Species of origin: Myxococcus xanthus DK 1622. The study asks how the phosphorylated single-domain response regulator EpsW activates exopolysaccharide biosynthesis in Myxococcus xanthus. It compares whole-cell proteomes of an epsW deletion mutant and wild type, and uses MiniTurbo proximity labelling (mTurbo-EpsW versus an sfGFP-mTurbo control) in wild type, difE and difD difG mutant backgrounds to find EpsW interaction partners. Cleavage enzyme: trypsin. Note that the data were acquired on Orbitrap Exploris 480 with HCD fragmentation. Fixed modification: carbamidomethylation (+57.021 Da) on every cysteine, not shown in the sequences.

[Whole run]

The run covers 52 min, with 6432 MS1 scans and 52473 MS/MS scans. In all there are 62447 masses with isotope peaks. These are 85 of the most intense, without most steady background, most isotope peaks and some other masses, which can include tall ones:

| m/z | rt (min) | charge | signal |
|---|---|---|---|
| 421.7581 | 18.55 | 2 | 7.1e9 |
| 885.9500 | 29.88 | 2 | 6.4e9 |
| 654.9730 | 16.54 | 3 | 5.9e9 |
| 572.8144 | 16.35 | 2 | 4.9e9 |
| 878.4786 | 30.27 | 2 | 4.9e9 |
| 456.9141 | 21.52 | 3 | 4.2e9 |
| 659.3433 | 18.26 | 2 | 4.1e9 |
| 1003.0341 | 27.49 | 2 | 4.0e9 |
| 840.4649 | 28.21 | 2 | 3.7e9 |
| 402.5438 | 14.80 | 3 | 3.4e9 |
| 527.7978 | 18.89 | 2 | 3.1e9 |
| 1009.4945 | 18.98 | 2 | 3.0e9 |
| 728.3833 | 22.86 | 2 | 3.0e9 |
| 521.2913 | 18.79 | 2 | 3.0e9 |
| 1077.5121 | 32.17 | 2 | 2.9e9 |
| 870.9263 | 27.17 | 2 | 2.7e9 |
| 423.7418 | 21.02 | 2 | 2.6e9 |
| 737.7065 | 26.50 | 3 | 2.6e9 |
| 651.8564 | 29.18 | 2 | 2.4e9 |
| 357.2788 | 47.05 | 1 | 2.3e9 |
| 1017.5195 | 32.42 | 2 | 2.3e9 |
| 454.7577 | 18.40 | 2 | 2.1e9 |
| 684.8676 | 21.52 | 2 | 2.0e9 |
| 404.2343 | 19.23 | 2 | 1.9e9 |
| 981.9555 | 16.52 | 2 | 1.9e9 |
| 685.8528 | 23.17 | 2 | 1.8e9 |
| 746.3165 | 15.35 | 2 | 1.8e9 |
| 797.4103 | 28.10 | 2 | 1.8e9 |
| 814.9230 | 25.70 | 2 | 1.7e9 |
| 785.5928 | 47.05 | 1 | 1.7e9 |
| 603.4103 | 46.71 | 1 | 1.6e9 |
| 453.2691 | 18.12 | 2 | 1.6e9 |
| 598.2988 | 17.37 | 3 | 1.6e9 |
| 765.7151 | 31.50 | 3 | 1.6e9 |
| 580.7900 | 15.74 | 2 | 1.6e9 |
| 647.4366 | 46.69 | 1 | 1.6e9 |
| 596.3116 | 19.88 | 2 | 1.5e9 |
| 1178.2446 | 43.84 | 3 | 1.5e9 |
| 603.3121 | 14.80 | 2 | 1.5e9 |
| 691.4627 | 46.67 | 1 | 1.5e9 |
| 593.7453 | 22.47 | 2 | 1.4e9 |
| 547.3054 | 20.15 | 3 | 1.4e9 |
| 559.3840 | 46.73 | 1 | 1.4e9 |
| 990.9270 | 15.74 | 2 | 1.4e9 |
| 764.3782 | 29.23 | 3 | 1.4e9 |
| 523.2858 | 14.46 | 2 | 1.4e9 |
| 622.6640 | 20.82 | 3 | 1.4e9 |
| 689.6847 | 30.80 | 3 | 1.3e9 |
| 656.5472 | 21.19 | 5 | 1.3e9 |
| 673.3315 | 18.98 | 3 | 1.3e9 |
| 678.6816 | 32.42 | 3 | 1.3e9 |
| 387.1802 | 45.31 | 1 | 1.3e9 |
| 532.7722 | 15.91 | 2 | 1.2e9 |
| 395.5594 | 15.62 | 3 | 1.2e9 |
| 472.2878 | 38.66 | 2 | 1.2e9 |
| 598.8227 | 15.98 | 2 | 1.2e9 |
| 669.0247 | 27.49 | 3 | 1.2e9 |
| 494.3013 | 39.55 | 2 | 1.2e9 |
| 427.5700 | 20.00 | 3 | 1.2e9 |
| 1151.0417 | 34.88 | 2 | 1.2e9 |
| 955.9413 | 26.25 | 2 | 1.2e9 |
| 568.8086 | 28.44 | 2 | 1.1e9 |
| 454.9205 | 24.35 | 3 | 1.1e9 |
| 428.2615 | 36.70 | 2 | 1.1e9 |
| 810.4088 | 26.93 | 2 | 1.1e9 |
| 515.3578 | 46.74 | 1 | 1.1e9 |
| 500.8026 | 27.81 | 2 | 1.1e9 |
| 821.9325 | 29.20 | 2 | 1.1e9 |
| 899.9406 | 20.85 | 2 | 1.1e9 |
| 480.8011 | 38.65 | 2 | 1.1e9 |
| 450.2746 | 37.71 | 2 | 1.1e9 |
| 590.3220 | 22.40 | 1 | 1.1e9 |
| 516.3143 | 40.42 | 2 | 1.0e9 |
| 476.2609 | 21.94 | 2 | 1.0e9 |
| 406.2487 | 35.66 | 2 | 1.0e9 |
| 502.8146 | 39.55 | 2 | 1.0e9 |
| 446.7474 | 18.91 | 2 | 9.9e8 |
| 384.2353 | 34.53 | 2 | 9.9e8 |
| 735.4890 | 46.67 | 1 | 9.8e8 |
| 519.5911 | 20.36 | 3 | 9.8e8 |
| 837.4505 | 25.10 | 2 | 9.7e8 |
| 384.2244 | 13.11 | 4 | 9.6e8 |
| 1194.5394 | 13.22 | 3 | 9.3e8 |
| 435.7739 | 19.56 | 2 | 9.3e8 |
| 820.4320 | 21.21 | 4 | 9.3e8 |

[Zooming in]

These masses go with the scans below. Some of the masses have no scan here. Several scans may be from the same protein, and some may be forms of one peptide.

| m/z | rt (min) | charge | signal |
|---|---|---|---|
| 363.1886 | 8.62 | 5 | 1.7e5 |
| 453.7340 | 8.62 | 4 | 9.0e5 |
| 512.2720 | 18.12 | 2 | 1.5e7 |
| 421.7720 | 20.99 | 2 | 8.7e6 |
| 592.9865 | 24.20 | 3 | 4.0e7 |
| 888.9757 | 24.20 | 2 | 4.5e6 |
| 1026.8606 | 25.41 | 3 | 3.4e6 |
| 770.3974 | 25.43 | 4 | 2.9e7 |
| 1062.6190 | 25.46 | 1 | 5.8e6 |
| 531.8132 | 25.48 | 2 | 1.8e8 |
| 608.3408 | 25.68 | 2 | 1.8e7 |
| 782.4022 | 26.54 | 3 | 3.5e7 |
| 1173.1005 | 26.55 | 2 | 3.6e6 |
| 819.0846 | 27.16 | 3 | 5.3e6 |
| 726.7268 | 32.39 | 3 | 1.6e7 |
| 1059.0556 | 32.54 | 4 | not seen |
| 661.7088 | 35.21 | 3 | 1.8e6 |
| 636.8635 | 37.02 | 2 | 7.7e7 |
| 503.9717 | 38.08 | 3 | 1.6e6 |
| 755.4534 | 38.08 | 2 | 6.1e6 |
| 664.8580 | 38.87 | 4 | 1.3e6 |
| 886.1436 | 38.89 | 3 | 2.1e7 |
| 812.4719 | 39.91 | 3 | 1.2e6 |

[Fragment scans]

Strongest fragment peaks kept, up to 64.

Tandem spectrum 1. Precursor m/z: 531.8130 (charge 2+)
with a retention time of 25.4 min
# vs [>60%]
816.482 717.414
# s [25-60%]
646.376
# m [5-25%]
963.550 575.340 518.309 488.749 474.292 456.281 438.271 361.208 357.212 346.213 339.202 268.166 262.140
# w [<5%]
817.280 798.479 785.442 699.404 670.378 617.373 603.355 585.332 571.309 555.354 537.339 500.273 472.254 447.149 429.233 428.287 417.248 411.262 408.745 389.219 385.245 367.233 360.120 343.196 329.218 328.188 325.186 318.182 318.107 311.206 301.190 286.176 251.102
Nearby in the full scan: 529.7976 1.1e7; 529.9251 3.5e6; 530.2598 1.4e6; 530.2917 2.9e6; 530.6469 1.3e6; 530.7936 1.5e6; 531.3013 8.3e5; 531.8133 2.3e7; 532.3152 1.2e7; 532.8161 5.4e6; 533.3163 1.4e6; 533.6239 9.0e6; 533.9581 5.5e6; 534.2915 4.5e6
Match: VFVAATLVDK
Estimated confidence: near certain, 99%
Source protein: OB-fold nucleic acid binding domain protein (MXAN_2808, Q1D8J8)
Annotation: [(262.14, "y2"), (268.17, "internal-ATL-H2O"), (286.18, "internal-ATL"), (318.18, "internal-FVA"), (328.19, "internal-LVD"), (343.20, "y3-H2O"), (346.21, "b3"), (357.21, "internal-AATL"), (361.21, "y3"), (385.25, "internal-ATLV"), (389.22, "internal-FVAA"), (408.75, "y8^2"), (417.25, "b4"), (429.23, "internal-TLVD"), (456.28, "y4-H2O"), (474.29, "y4"), (575.34, "y5"), (646.38, "y6"), (699.40, "y7-H2O"), (717.41, "y7"), (798.48, "y8-H2O"), (816.48, "y8"), (963.55, "y9")]

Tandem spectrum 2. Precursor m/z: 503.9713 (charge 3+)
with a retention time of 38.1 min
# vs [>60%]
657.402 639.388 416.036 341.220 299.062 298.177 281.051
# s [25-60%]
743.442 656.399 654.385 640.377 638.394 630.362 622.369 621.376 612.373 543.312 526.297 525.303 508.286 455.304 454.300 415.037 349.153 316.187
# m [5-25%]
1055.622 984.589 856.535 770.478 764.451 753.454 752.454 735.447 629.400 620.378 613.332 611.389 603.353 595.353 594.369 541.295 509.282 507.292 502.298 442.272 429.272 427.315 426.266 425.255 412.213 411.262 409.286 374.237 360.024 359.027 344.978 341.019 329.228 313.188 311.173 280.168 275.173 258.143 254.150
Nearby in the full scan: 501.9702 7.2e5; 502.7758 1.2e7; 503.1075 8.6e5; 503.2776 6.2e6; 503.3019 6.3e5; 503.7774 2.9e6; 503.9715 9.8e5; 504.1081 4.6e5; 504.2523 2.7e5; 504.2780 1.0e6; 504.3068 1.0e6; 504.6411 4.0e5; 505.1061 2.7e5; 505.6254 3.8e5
Match: DLLLAGALLQQVQK
Estimated confidence: very likely, 90%
Source protein: OB-fold nucleic acid binding domain protein (MXAN_2808, Q1D8J8)
Annotation: [(258.14, "y2-NH3"), (275.17, "y2"), (374.24, "y3"), (502.30, "y4"), (613.33, "y5-NH3"), (630.36, "y5"), (654.39, "b7"), (743.44, "y6"), (856.54, "y7"), (984.59, "y9"), (1055.62, "y10")]

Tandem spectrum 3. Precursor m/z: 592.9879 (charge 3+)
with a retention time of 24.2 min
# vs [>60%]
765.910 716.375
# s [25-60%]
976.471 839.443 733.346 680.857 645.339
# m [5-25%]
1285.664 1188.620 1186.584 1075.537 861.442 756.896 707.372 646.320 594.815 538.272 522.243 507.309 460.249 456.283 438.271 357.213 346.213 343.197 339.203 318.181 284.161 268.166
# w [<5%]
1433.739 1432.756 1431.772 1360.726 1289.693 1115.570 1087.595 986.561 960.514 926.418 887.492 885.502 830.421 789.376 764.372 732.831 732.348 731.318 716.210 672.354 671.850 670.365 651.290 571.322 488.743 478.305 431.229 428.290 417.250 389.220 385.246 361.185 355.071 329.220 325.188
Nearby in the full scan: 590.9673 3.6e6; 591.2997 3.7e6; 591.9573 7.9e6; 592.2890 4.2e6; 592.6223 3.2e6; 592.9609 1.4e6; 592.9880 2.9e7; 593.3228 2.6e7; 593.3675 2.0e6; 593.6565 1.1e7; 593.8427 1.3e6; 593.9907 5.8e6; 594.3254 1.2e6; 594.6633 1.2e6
Relative to scan 1, this peptide measures about 714.33 Da heavier. Shared peaks include that scan's b3 and b4. Moved by the same mass, divided by the ion's charge: scan 1's y2 to 976.47 (y9 here), y3 to 1075.54 (y10 here), y4 to 1188.62 (y11 here), y8^2 to 765.91 (y15^2 here).
Match: VFVAATLVDKSGEVDAR
Estimated confidence: near certain, 99%
Source protein: OB-fold nucleic acid binding domain protein (MXAN_2808, Q1D8J8)
Annotation: [(318.18, "internal-FVA"), (343.20, "internal-VDK"), (346.21, "b3"), (357.21, "internal-AATL"), (361.19, "y3"), (385.25, "internal-ATLV"), (389.22, "internal-FVAA"), (417.25, "b4"), (431.23, "y8^2"), (456.28, "internal-LVDK"), (460.25, "y4"), (488.74, "y9^2"), (538.27, "y10^2"), (571.32, "b6-H2O"), (594.82, "y11^2"), (645.34, "y12^2"), (646.32, "y6"), (671.85, "y13-H2O^2"), (672.35, "y13-H2O^2 13C"), (680.86, "y13^2"), (707.37, "y14-H2O^2"), (716.38, "y14^2"), (733.35, "y7"), (765.91, "y15^2"), (839.44, "y16^2"), (861.44, "y8"), (976.47, "y9"), (1075.54, "y10"), (1188.62, "y11")]

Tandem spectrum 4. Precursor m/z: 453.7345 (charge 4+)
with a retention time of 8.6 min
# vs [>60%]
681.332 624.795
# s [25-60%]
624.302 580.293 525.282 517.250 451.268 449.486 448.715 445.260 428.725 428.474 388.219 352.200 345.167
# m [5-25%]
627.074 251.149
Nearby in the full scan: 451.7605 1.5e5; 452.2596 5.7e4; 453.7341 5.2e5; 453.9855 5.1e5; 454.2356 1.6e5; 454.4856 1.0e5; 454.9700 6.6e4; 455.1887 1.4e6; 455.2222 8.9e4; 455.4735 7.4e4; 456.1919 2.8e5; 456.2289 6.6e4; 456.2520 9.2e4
Match: THLVISQHGDAQHGSPK
Estimated confidence: near certain, 99%
Source protein: OB-fold nucleic acid binding domain protein (MXAN_2808, Q1D8J8)
Annotation: [(345.17, "y10^3"), (352.20, "b3"), (388.22, "y4"), (428.47, "y16^4"), (428.73, "y16^4 13C"), (448.72, "y9^2"), (449.49, "p-NH3^4"), (451.27, "b4"), (517.25, "y10^2"), (525.28, "y5"), (580.29, "b11^2"), (624.80, "y12^2"), (681.33, "y13^2")]

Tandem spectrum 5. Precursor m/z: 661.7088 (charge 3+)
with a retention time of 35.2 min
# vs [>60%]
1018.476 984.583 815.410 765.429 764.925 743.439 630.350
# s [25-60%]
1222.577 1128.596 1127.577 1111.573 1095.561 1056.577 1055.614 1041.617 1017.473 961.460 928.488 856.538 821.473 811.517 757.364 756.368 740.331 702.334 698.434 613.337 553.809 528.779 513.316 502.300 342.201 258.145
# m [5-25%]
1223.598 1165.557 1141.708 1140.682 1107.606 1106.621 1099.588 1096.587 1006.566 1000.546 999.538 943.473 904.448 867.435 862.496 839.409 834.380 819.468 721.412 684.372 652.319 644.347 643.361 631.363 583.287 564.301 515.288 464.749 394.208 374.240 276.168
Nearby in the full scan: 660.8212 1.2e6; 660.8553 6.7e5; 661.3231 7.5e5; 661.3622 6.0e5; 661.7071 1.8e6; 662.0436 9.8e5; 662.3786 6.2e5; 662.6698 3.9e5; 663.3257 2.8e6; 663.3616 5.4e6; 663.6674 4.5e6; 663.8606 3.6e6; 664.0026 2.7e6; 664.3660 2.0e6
Against scan 2, the neutral mass is about 473.21 Da heavier. Shared peaks include scan 2's y3, y4, y5, y6, y7, y9 and y10. Moved by the same mass: that scan's b7 to 1127.58 (b11 here).
Match: MADRDLLLAGALLQQVQK
Estimated confidence: near certain, 99%
Source protein: OB-fold nucleic acid binding domain protein (MXAN_2808, Q1D8J8)
Annotation: [(258.15, "y2-NH3"), (342.20, "internal-DLL"), (374.24, "y3"), (464.75, "b8^2"), (502.30, "y4"), (528.78, "b10^2"), (564.30, "b11^2"), (613.34, "y5-NH3"), (630.35, "y5"), (702.33, "b6"), (743.44, "y6"), (815.41, "b7"), (856.54, "y7"), (928.49, "b8"), (984.58, "y9"), (999.54, "b9"), (1000.55, "b9 13C"), (1055.61, "y10"), (1099.59, "a11"), (1127.58, "b11")]

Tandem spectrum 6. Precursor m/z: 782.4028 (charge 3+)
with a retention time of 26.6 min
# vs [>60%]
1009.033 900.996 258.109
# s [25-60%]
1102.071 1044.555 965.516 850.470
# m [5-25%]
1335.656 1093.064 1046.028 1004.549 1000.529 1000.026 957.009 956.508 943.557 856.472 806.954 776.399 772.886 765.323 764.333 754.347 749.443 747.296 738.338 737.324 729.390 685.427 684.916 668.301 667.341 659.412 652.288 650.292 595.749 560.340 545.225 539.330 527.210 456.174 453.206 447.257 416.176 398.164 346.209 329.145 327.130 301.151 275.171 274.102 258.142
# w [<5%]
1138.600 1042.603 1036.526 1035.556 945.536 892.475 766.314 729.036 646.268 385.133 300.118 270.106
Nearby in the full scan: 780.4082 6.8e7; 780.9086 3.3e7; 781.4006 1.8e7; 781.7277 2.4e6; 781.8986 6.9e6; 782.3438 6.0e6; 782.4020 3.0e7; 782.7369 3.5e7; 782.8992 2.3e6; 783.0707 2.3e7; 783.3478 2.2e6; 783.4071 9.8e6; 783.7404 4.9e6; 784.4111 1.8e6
Match: AADASETSDEGRLVGNLVLTAQK
Estimated confidence: near certain, 99%
Source protein: OB-fold nucleic acid binding domain protein (MXAN_2808, Q1D8J8)
Annotation: [(258.11, "b3"), (258.14, "y2-NH3"), (274.10, "internal-DAS"), (275.17, "y2"), (301.15, "a4"), (329.15, "b4"), (346.21, "y3"), (398.16, "b5-H2O"), (416.18, "b5"), (447.26, "y4"), (527.21, "b6-H2O"), (545.23, "b6"), (560.34, "y5"), (595.75, "b12^2"), (646.27, "b7"), (652.29, "b13^2"), (659.41, "y6"), (684.92, "y13^2"), (749.44, "y14^2"), (776.40, "p-H2O^3"), (806.95, "y15^2"), (850.47, "y16^2"), (892.48, "y17-NH3^2"), (901.00, "y17^2"), (943.56, "y9"), (956.51, "y18-H2O^2"), (957.01, "y18-NH3^2"), (965.52, "y18^2"), (1000.03, "y19-H2O^2"), (1000.53, "y19-NH3^2"), (1009.03, "y19^2"), (1044.56, "y20^2"), (1093.06, "y21-H2O^2"), (1102.07, "y21^2")]

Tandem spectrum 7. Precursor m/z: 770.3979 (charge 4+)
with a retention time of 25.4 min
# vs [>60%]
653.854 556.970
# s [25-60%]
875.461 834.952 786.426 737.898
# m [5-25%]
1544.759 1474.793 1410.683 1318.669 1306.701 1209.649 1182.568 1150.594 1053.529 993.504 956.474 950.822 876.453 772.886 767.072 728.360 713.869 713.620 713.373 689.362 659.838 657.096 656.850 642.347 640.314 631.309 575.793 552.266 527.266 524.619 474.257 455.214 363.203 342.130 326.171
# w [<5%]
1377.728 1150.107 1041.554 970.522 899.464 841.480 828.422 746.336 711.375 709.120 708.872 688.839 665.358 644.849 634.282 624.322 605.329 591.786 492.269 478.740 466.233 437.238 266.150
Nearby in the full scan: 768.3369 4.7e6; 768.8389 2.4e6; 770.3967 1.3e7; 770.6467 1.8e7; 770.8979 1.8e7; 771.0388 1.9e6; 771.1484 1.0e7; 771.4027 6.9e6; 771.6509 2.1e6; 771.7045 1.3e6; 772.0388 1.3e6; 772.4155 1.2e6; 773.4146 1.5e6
Match: LDPEPLDPKEFEPPPAPPAAEAKPAPETK
Estimated confidence: near certain, 99%
Source protein: OB-fold nucleic acid binding domain protein (MXAN_2808, Q1D8J8)
Annotation: [(266.15, "internal-PPA"), (326.17, "b3"), (342.13, "internal-DPE"), (363.20, "internal-PPPA"), (437.24, "internal-PEPL"), (455.21, "b4"), (466.23, "internal-PPAAE"), (474.26, "y4"), (492.27, "y15^3"), (524.62, "y16^3"), (552.27, "b5"), (556.97, "y17^3"), (605.33, "y12^2"), (631.31, "internal-PKEFE"), (642.35, "y6"), (644.85, "y13-H2O^2"), (653.85, "y13^2"), (665.36, "b6"), (713.37, "y27^4"), (713.62, "y27^4 13C"), (713.87, "y27^4 13C2"), (728.36, "internal-PKEFEP"), (737.90, "y15^2"), (767.07, "y22^3"), (786.43, "y16^2"), (834.95, "y17^2"), (841.48, "y8"), (875.46, "y25^3"), (950.82, "y27^3"), (970.52, "y9"), (1041.55, "y10"), (1150.11, "y22^2"), (1209.65, "y12"), (1306.70, "y13"), (1377.73, "y14"), (1410.68, "b12"), (1474.79, "y15")]

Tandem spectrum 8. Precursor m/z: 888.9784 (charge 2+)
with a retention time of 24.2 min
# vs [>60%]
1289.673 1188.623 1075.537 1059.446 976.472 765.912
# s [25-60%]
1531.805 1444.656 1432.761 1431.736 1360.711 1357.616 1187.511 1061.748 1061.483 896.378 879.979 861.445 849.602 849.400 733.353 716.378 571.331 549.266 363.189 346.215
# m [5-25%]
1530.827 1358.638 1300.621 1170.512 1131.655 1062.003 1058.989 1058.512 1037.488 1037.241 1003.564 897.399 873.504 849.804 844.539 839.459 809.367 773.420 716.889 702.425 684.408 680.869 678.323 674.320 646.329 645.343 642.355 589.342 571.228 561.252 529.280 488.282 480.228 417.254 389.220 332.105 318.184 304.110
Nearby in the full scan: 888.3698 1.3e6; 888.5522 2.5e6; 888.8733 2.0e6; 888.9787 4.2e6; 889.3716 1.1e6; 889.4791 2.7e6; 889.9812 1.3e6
Same neutral mass as scan 3, at another charge and at about the same time. Recurring here: that scan's y9, y10, y11, y12^2, y13^2, y14^2, y15^2 and y16^2.
Match: VFVAATLVDKSGEVDAR
Estimated confidence: near certain, 99%
Source protein: OB-fold nucleic acid binding domain protein (MXAN_2808, Q1D8J8)
Annotation: [(318.18, "internal-FVA"), (346.22, "b3"), (389.22, "internal-FVAA"), (417.25, "b4"), (480.23, "y9-NH3^2"), (488.28, "b5"), (571.33, "b6-H2O"), (589.34, "b6"), (645.34, "y12^2"), (680.87, "y13^2"), (684.41, "b7-H2O"), (702.43, "b7"), (716.38, "y14^2"), (733.35, "y7"), (765.91, "y15^2"), (839.46, "y16^2"), (861.45, "y8"), (879.98, "p-H2O^2"), (976.47, "y9"), (1058.51, "y10-NH3"), (1075.54, "y10"), (1131.66, "b11"), (1188.62, "y11"), (1289.67, "y12"), (1360.71, "y13"), (1431.74, "y14"), (1530.83, "y15"), (1531.81, "b15")]

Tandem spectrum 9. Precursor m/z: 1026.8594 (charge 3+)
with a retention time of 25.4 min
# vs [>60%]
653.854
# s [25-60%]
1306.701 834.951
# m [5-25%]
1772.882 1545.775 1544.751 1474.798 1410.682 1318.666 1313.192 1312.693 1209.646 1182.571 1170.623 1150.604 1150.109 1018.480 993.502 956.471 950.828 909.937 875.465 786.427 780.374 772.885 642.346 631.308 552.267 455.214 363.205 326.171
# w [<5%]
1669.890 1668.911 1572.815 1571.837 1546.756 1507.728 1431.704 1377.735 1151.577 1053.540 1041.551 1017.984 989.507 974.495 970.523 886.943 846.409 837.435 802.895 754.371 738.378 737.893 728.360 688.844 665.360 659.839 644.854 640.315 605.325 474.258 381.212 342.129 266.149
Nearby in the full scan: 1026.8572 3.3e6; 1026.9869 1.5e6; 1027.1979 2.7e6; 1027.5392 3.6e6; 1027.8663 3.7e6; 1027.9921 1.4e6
Same neutral mass as scan 7, at another charge and at about the same time. Recurring here: scan 7's y13^2, y14, y15, y15^2, y16^2, y17^2, y22^2 and y27^3.
Match: LDPEPLDPKEFEPPPAPPAAEAKPAPETK
Estimated confidence: near certain, 99%
Source protein: OB-fold nucleic acid binding domain protein (MXAN_2808, Q1D8J8)
Annotation: [(266.15, "internal-PPA"), (326.17, "b3"), (342.13, "internal-DPE"), (363.21, "internal-PPPA"), (455.21, "b4"), (474.26, "y4"), (552.27, "b5"), (605.33, "y12^2"), (631.31, "internal-PKEFE"), (642.35, "y6"), (644.85, "y13-H2O^2"), (653.85, "y13^2"), (665.36, "b6"), (728.36, "internal-PKEFEP"), (737.89, "y15^2"), (754.37, "b13^2"), (780.37, "b7"), (786.43, "y16^2"), (802.90, "b14^2"), (834.95, "y17^2"), (886.94, "b16^2"), (950.83, "y27^3"), (970.52, "y9"), (1041.55, "y10"), (1150.11, "y22^2"), (1150.60, "y22^2 13C"), (1209.65, "y12"), (1306.70, "y13"), (1312.69, "y25^2"), (1313.19, "y25^2 13C"), (1377.74, "y14"), (1410.68, "b12"), (1474.80, "y15"), (1507.73, "b13"), (1571.84, "y16"), (1668.91, "y17"), (1772.88, "b16")]
Probable co-eluting peptide: YAGASGDFNPVHVDELYAK (2+), giving y3 381.21, y7 837.44, y8 974.50, y10 1170.62, y13 1546.76

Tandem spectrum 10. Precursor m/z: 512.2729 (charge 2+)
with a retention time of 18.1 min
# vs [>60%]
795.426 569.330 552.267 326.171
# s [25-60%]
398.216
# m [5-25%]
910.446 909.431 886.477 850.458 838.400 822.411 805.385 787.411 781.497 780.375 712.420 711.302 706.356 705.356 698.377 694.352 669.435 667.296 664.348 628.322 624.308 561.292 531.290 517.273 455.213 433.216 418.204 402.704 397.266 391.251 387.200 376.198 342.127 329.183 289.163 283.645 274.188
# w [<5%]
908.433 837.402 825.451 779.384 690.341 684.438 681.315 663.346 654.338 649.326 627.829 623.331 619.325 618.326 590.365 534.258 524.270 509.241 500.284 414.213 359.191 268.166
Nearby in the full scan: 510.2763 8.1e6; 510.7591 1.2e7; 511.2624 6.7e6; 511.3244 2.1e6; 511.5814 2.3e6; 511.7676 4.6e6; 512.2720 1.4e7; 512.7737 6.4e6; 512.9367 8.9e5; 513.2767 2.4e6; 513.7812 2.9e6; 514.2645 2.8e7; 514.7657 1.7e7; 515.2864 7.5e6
Against scan 9, the neutral mass is about 2055.03 Da lighter. The peaks in common include scan 9's b3, b4, b5 and b7.
Match: LDPEPLDPK
Estimated confidence: near certain, 99%
Source protein: OB-fold nucleic acid binding domain protein (MXAN_2808, Q1D8J8)
Annotation: [(326.17, "b3"), (342.13, "internal-DPE"), (359.19, "y3"), (398.22, "y7^2"), (455.21, "b4"), (524.27, "a5"), (534.26, "b5-H2O"), (552.27, "b5"), (569.33, "y5"), (698.38, "y6"), (780.38, "b7"), (795.43, "y7"), (910.45, "y8")]

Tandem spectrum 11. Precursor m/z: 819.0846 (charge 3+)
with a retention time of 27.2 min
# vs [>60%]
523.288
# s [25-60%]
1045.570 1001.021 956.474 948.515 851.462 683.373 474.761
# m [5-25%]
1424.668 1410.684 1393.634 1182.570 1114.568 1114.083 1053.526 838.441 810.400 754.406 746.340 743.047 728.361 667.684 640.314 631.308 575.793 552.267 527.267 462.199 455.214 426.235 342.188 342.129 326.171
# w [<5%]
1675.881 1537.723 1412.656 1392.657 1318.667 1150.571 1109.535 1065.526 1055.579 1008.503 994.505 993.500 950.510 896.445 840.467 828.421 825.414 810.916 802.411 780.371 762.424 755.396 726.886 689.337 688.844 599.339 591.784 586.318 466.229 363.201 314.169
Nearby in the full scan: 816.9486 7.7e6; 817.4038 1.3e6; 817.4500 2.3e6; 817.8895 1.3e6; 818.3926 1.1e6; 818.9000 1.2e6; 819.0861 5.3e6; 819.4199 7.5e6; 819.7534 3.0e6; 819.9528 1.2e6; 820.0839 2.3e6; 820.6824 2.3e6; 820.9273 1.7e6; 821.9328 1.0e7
Compared with scan 9, the neutral mass is about 623.32 Da lighter. Recurring here: that scan's b3, b4, b5, b7 and b12. Moved by the same mass, divided by the ion's charge: scan 9's y12 to 586.32 (y6 here), y13 to 683.37 (y7 here), y13^2 to 342.19 (y7^2 here), y14 to 754.41 (y8 here), y15 to 851.46 (y9 here).
Match: LDPEPLDPKEFEPPPAPPAAEAK
Estimated confidence: near certain, 99%
Source protein: OB-fold nucleic acid binding domain protein (MXAN_2808, Q1D8J8)
Annotation: [(326.17, "b3"), (342.13, "internal-DPE"), (342.19, "y7^2"), (363.20, "internal-PPPA"), (426.24, "y9^2"), (455.21, "b4"), (466.23, "internal-PPAAE"), (474.76, "y10^2"), (523.29, "y11^2"), (552.27, "b5"), (586.32, "y6"), (631.31, "internal-PKEFE"), (683.37, "y7"), (728.36, "internal-PKEFEP"), (743.05, "y21^3"), (754.41, "y8"), (780.37, "b7"), (838.44, "y16^2"), (851.46, "y9"), (948.52, "y10"), (1001.02, "y19^2"), (1045.57, "y11"), (1392.66, "b12-H2O"), (1410.68, "b12"), (1675.88, "y16")]

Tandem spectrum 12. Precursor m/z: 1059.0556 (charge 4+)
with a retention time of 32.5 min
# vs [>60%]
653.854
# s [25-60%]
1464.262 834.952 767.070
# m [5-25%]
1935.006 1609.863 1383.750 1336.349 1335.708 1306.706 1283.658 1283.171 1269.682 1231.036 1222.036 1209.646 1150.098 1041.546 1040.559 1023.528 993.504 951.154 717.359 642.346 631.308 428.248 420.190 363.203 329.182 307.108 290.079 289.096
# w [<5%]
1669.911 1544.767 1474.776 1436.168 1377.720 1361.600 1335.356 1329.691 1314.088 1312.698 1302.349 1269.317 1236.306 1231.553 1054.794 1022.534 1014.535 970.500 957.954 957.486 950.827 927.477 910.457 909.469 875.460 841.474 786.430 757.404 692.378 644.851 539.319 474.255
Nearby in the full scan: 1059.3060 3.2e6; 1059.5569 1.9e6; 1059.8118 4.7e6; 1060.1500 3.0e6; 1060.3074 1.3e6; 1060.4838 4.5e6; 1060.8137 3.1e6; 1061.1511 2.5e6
Against scan 7, this peptide measures about 1154.63 Da heavier. Shared peaks include scan 7's y14, y15, y16^2, y17^2, y22^2, y22^3, y25^3 and y27^3. Moved by the same mass: that scan's b4 to 1609.86 (b14 here).
Match: TQVVVETLERLDPEPLDPKEFEPPPAPPAAEAKPAPETK
Estimated confidence: very likely, 90%
Source protein: OB-fold nucleic acid binding domain protein (MXAN_2808, Q1D8J8)
Annotation: [(329.18, "b3"), (363.20, "internal-PPPA"), (428.25, "b4"), (474.26, "y4"), (631.31, "internal-PKEFE"), (642.35, "y6"), (644.85, "y13-H2O^2"), (653.85, "y13^2"), (692.38, "b12^2"), (757.40, "b7"), (767.07, "y22^3"), (786.43, "y16^2"), (834.95, "y17^2"), (841.47, "y8"), (875.46, "y25^3"), (950.83, "y27^3"), (951.15, "y27^3 13C"), (1023.53, "y10-H2O"), (1041.55, "y10"), (1054.79, "p-NH3^4"), (1150.10, "y22^2"), (1209.65, "y12"), (1236.31, "y34^3"), (1269.32, "y35^3"), (1283.17, "b22^2"), (1302.35, "y36^3"), (1306.71, "y13"), (1312.70, "y25^2"), (1335.36, "y37^3"), (1377.72, "y14"), (1383.75, "b12"), (1464.26, "b26^2"), (1474.78, "y15"), (1609.86, "b14"), (1935.01, "b17")]

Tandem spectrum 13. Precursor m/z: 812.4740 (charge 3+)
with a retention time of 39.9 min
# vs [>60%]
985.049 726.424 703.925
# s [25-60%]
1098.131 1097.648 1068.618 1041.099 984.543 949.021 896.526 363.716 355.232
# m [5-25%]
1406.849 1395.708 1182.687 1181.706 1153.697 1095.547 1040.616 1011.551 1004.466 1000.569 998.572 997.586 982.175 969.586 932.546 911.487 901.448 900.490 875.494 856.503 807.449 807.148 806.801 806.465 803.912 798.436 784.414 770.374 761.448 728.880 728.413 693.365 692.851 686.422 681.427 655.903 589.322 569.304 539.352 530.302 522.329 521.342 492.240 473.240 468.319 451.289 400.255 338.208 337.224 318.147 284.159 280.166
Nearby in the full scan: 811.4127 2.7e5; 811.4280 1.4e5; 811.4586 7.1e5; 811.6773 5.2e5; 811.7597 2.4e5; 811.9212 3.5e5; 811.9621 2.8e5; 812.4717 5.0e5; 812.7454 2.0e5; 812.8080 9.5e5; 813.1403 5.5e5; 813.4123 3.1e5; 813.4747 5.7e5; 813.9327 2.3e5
Match: QLLLAFLDDPKIATGLPVAQGVR
Estimated confidence: near certain, 99%
Source protein: OB-fold nucleic acid binding domain protein (MXAN_2808, Q1D8J8)
Annotation: [(337.22, "b3-H2O"), (338.21, "b3-NH3"), (355.23, "b3"), (363.72, "y7^2"), (451.29, "b4-NH3"), (468.32, "b4"), (521.34, "b5-H2O"), (522.33, "b5-NH3"), (530.30, "y5"), (539.35, "b5"), (686.42, "b6"), (703.93, "y14^2"), (726.42, "y7"), (761.45, "y15^2"), (806.47, "p-H2O^3"), (806.80, "p-NH3^3"), (875.49, "y17^2"), (896.53, "y9"), (949.02, "y18^2"), (984.54, "y19^2"), (985.05, "y19^2 13C"), (997.59, "y10"), (1011.55, "b9-H2O"), (1041.10, "y20^2"), (1068.62, "y11"), (1097.65, "y21^2"), (1181.71, "y12"), (1406.85, "y14")]

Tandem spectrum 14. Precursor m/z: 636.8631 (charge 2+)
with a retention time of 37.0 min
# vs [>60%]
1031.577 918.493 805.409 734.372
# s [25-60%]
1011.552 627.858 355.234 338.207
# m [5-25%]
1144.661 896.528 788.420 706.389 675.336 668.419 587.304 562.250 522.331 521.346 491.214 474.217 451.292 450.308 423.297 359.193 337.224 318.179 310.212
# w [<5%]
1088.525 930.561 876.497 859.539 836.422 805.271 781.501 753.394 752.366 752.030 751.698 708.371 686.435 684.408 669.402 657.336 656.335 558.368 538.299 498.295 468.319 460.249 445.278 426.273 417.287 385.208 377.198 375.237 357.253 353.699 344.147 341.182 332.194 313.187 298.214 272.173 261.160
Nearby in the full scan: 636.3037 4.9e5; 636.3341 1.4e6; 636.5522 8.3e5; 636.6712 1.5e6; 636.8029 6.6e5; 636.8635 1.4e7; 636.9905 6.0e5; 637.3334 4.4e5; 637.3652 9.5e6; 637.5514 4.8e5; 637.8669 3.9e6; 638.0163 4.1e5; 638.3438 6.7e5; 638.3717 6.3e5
Match: QLLLAFLDDPK
Estimated confidence: near certain, 99%
Source protein: OB-fold nucleic acid binding domain protein (MXAN_2808, Q1D8J8)
Annotation: [(261.16, "internal-FL"), (298.21, "internal-LLA"), (332.19, "internal-LAF"), (337.22, "b3-H2O"), (338.21, "b3-NH3"), (341.18, "y3-H2O"), (344.15, "internal-LDD"), (355.23, "b3"), (359.19, "y3"), (445.28, "internal-LLAF"), (450.31, "b4-H2O"), (451.29, "b4-NH3"), (468.32, "b4"), (474.22, "y4"), (491.21, "internal-FLDD"), (521.35, "b5-H2O"), (522.33, "b5-NH3"), (587.30, "y5"), (627.86, "p-H2O^2"), (668.42, "b6-H2O"), (669.40, "b6-NH3"), (734.37, "y6"), (781.50, "b7-H2O"), (805.41, "y7"), (896.53, "b8-H2O"), (918.49, "y8"), (1011.55, "b9-H2O"), (1031.58, "y9"), (1144.66, "y10")]
Probable co-eluting peptide: AALELFEQEGLAPYLSR (3+), giving y3 375.24, b4 385.21, b5 498.30, y4 538.30, y6 706.39, y8 876.50, b10 1088.53

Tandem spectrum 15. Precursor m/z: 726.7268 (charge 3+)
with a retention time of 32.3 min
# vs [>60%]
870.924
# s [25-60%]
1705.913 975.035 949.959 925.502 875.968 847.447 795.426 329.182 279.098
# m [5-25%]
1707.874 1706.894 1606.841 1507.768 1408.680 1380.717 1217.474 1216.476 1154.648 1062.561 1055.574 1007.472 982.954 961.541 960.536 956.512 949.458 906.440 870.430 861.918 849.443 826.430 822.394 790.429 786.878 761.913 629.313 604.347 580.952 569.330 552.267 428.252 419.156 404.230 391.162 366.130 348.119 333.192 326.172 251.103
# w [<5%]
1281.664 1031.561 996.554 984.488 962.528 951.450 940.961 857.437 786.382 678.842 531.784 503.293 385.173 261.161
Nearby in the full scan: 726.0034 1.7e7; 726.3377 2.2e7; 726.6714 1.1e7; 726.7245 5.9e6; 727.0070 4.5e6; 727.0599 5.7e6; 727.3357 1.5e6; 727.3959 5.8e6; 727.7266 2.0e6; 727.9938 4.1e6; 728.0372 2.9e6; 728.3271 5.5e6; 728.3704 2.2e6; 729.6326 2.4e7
Against scan 10, the neutral mass is about 1154.63 Da heavier. The peaks in common include that scan's y5 and y7. Shifted by that mass: that scan's b5 to 1706.89 (b15 here).
Match: TQVVVETLERLDPEPLDPK
Estimated confidence: very likely, 90%
Source protein: OB-fold nucleic acid binding domain protein (MXAN_2808, Q1D8J8)
Annotation: [(326.17, "internal-LDP"), (329.18, "b3"), (428.25, "b4"), (552.27, "internal-PEPLD"), (569.33, "y5"), (761.91, "y13^2"), (795.43, "y7"), (826.43, "y14^2"), (875.97, "y15^2"), (925.50, "y16^2"), (975.04, "y17^2"), (1706.89, "b15")]

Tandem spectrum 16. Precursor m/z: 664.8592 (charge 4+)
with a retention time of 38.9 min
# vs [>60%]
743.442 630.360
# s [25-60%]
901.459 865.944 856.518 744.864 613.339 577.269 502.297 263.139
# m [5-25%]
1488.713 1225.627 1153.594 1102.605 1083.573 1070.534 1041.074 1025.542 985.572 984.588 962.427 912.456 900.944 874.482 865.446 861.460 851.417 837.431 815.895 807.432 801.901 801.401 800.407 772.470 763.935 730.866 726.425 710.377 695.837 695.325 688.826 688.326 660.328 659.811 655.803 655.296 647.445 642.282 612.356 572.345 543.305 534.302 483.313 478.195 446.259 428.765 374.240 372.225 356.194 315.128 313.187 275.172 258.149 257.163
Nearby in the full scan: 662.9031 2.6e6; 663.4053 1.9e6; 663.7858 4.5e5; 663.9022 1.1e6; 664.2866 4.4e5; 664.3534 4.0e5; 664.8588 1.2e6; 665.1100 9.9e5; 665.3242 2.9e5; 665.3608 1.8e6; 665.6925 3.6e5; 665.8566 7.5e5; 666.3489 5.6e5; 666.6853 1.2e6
Against scan 5, this peptide measures about 673.30 Da heavier. Recurring here: scan 5's y3, y4, y5, y6, y7 and y9. Moved by the same mass, divided by the ion's charge: scan 5's b7 to 1488.71 (b13 here), b8^2 to 801.40 (b14^2 here), b10^2 to 865.45 (b16^2 here), b11^2 to 900.94 (b17^2 here).
Match: VADQYPMADRDLLLAGALLQQVQK
Estimated confidence: near certain, 99%
Source protein: OB-fold nucleic acid binding domain protein (MXAN_2808, Q1D8J8)
Annotation: [(257.16, "y2-H2O"), (258.15, "a3"), (275.17, "y2"), (313.19, "internal-LAGA"), (315.13, "internal-ADQ"), (356.19, "internal-QQV"), (372.23, "y6^2"), (374.24, "y3"), (428.77, "y7^2"), (478.20, "internal-ADQY"), (502.30, "y4"), (577.27, "b5"), (613.34, "y5-NH3"), (630.36, "y5"), (688.33, "b12^2"), (688.83, "b12^2 13C"), (726.43, "y6-NH3"), (743.44, "y6"), (744.86, "b13^2"), (801.40, "b14^2"), (801.90, "b14^2 13C"), (856.52, "y7"), (865.45, "b16^2"), (865.94, "b16^2 13C"), (900.94, "b17^2"), (984.59, "y9"), (1488.71, "b13")]

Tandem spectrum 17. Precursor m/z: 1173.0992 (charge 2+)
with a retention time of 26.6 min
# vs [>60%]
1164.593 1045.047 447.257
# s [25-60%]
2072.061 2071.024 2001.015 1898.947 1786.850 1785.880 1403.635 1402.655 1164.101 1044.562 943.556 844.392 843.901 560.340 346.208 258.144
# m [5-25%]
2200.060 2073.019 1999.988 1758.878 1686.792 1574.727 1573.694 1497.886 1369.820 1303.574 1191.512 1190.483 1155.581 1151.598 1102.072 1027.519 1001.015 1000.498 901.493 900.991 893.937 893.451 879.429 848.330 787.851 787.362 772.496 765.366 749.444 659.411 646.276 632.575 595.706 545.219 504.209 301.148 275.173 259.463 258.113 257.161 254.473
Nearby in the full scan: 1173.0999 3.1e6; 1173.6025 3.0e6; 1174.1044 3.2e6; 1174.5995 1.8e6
The same neutral mass as scan 6, at another charge and at about the same time. Shared peaks include scan 6's y4, y5, y6, y9, y14^2, y17^2, y20^2 and y21^2.
Match: AADASETSDEGRLVGNLVLTAQK
Estimated confidence: near certain, 98%
Source protein: OB-fold nucleic acid binding domain protein (MXAN_2808, Q1D8J8)
Annotation: [(257.16, "y2-H2O"), (258.11, "b3"), (258.14, "y2-NH3"), (275.17, "y2"), (346.21, "y3"), (447.26, "y4"), (545.22, "b6"), (560.34, "y5"), (646.28, "b7"), (659.41, "y6"), (749.44, "y14^2"), (772.50, "y7"), (787.36, "b16^2"), (843.90, "b17^2"), (848.33, "b9"), (893.45, "b18^2"), (900.99, "y17^2"), (901.49, "y17^2 13C"), (943.56, "y9"), (1000.50, "b20^2"), (1027.52, "b21-NH3^2"), (1044.56, "y20^2"), (1102.07, "y21^2"), (1164.10, "p-H2O^2"), (1164.59, "p-NH3^2"), (1190.48, "b12"), (1303.57, "b13"), (1402.66, "b14"), (1497.89, "y14"), (1573.69, "b16"), (1686.79, "b17"), (1785.88, "b18"), (1898.95, "b19"), (1999.99, "b20"), (2071.02, "b21")]

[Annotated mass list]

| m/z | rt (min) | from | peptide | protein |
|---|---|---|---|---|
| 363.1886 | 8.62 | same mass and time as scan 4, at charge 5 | THLVISQHGDAQHGSPK | OB-fold nucleic acid binding domain protein (Q1D8J8) |
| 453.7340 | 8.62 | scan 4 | THLVISQHGDAQHGSPK | OB-fold nucleic acid binding domain protein (Q1D8J8) |
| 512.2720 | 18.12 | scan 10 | LDPEPLDPK | OB-fold nucleic acid binding domain protein (Q1D8J8) |
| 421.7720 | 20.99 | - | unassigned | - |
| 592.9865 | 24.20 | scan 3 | VFVAATLVDKSGEVDAR | OB-fold nucleic acid binding domain protein (Q1D8J8) |
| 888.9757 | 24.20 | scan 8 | VFVAATLVDKSGEVDAR | OB-fold nucleic acid binding domain protein (Q1D8J8) |
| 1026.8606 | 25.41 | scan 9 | LDPEPLDPKEFEPPPAPPAAEAKPAPETK | OB-fold nucleic acid binding domain protein (Q1D8J8) |
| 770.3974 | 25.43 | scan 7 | LDPEPLDPKEFEPPPAPPAAEAKPAPETK | OB-fold nucleic acid binding domain protein (Q1D8J8) |
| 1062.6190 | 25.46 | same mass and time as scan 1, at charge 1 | VFVAATLVDK | OB-fold nucleic acid binding domain protein (Q1D8J8) |
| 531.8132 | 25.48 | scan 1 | VFVAATLVDK | OB-fold nucleic acid binding domain protein (Q1D8J8) |
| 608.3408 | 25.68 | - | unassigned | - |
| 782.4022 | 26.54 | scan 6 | AADASETSDEGRLVGNLVLTAQK | OB-fold nucleic acid binding domain protein (Q1D8J8) |
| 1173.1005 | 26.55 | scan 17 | AADASETSDEGRLVGNLVLTAQK | OB-fold nucleic acid binding domain protein (Q1D8J8) |
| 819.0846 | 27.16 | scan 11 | LDPEPLDPKEFEPPPAPPAAEAK | OB-fold nucleic acid binding domain protein (Q1D8J8) |
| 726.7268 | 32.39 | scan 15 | TQVVVETLERLDPEPLDPK | OB-fold nucleic acid binding domain protein (Q1D8J8) |
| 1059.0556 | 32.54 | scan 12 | TQVVVETLERLDPEPLDPKEFEPPPAPPAAEAKPAPETK | OB-fold nucleic acid binding domain protein (Q1D8J8) |
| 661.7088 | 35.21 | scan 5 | MADRDLLLAGALLQQVQK | OB-fold nucleic acid binding domain protein (Q1D8J8) |
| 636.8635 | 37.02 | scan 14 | QLLLAFLDDPK | OB-fold nucleic acid binding domain protein (Q1D8J8) |
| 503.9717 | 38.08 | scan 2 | DLLLAGALLQQVQK | OB-fold nucleic acid binding domain protein (Q1D8J8) |
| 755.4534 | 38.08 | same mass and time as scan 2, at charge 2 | DLLLAGALLQQVQK | OB-fold nucleic acid binding domain protein (Q1D8J8) |
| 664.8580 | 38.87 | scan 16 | VADQYPMADRDLLLAGALLQQVQK | OB-fold nucleic acid binding domain protein (Q1D8J8) |
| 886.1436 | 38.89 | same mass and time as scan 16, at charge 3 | VADQYPMADRDLLLAGALLQQVQK | OB-fold nucleic acid binding domain protein (Q1D8J8) |
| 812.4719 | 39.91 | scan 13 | QLLLAFLDDPKIATGLPVAQGVR | OB-fold nucleic acid binding domain protein (Q1D8J8) |

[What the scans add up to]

- Scans 1, 2, 3, 4, 5, 6, 7, 8, 9, 10, 11, 12, 13, 14, 15, 16 and 17: 14 peptides of OB-fold nucleic acid binding domain protein (MXAN_2808, Q1D8J8). These scans cover residues 37-53, 84-122, 176-198, 222-268 and 288-304 of its 466 residues.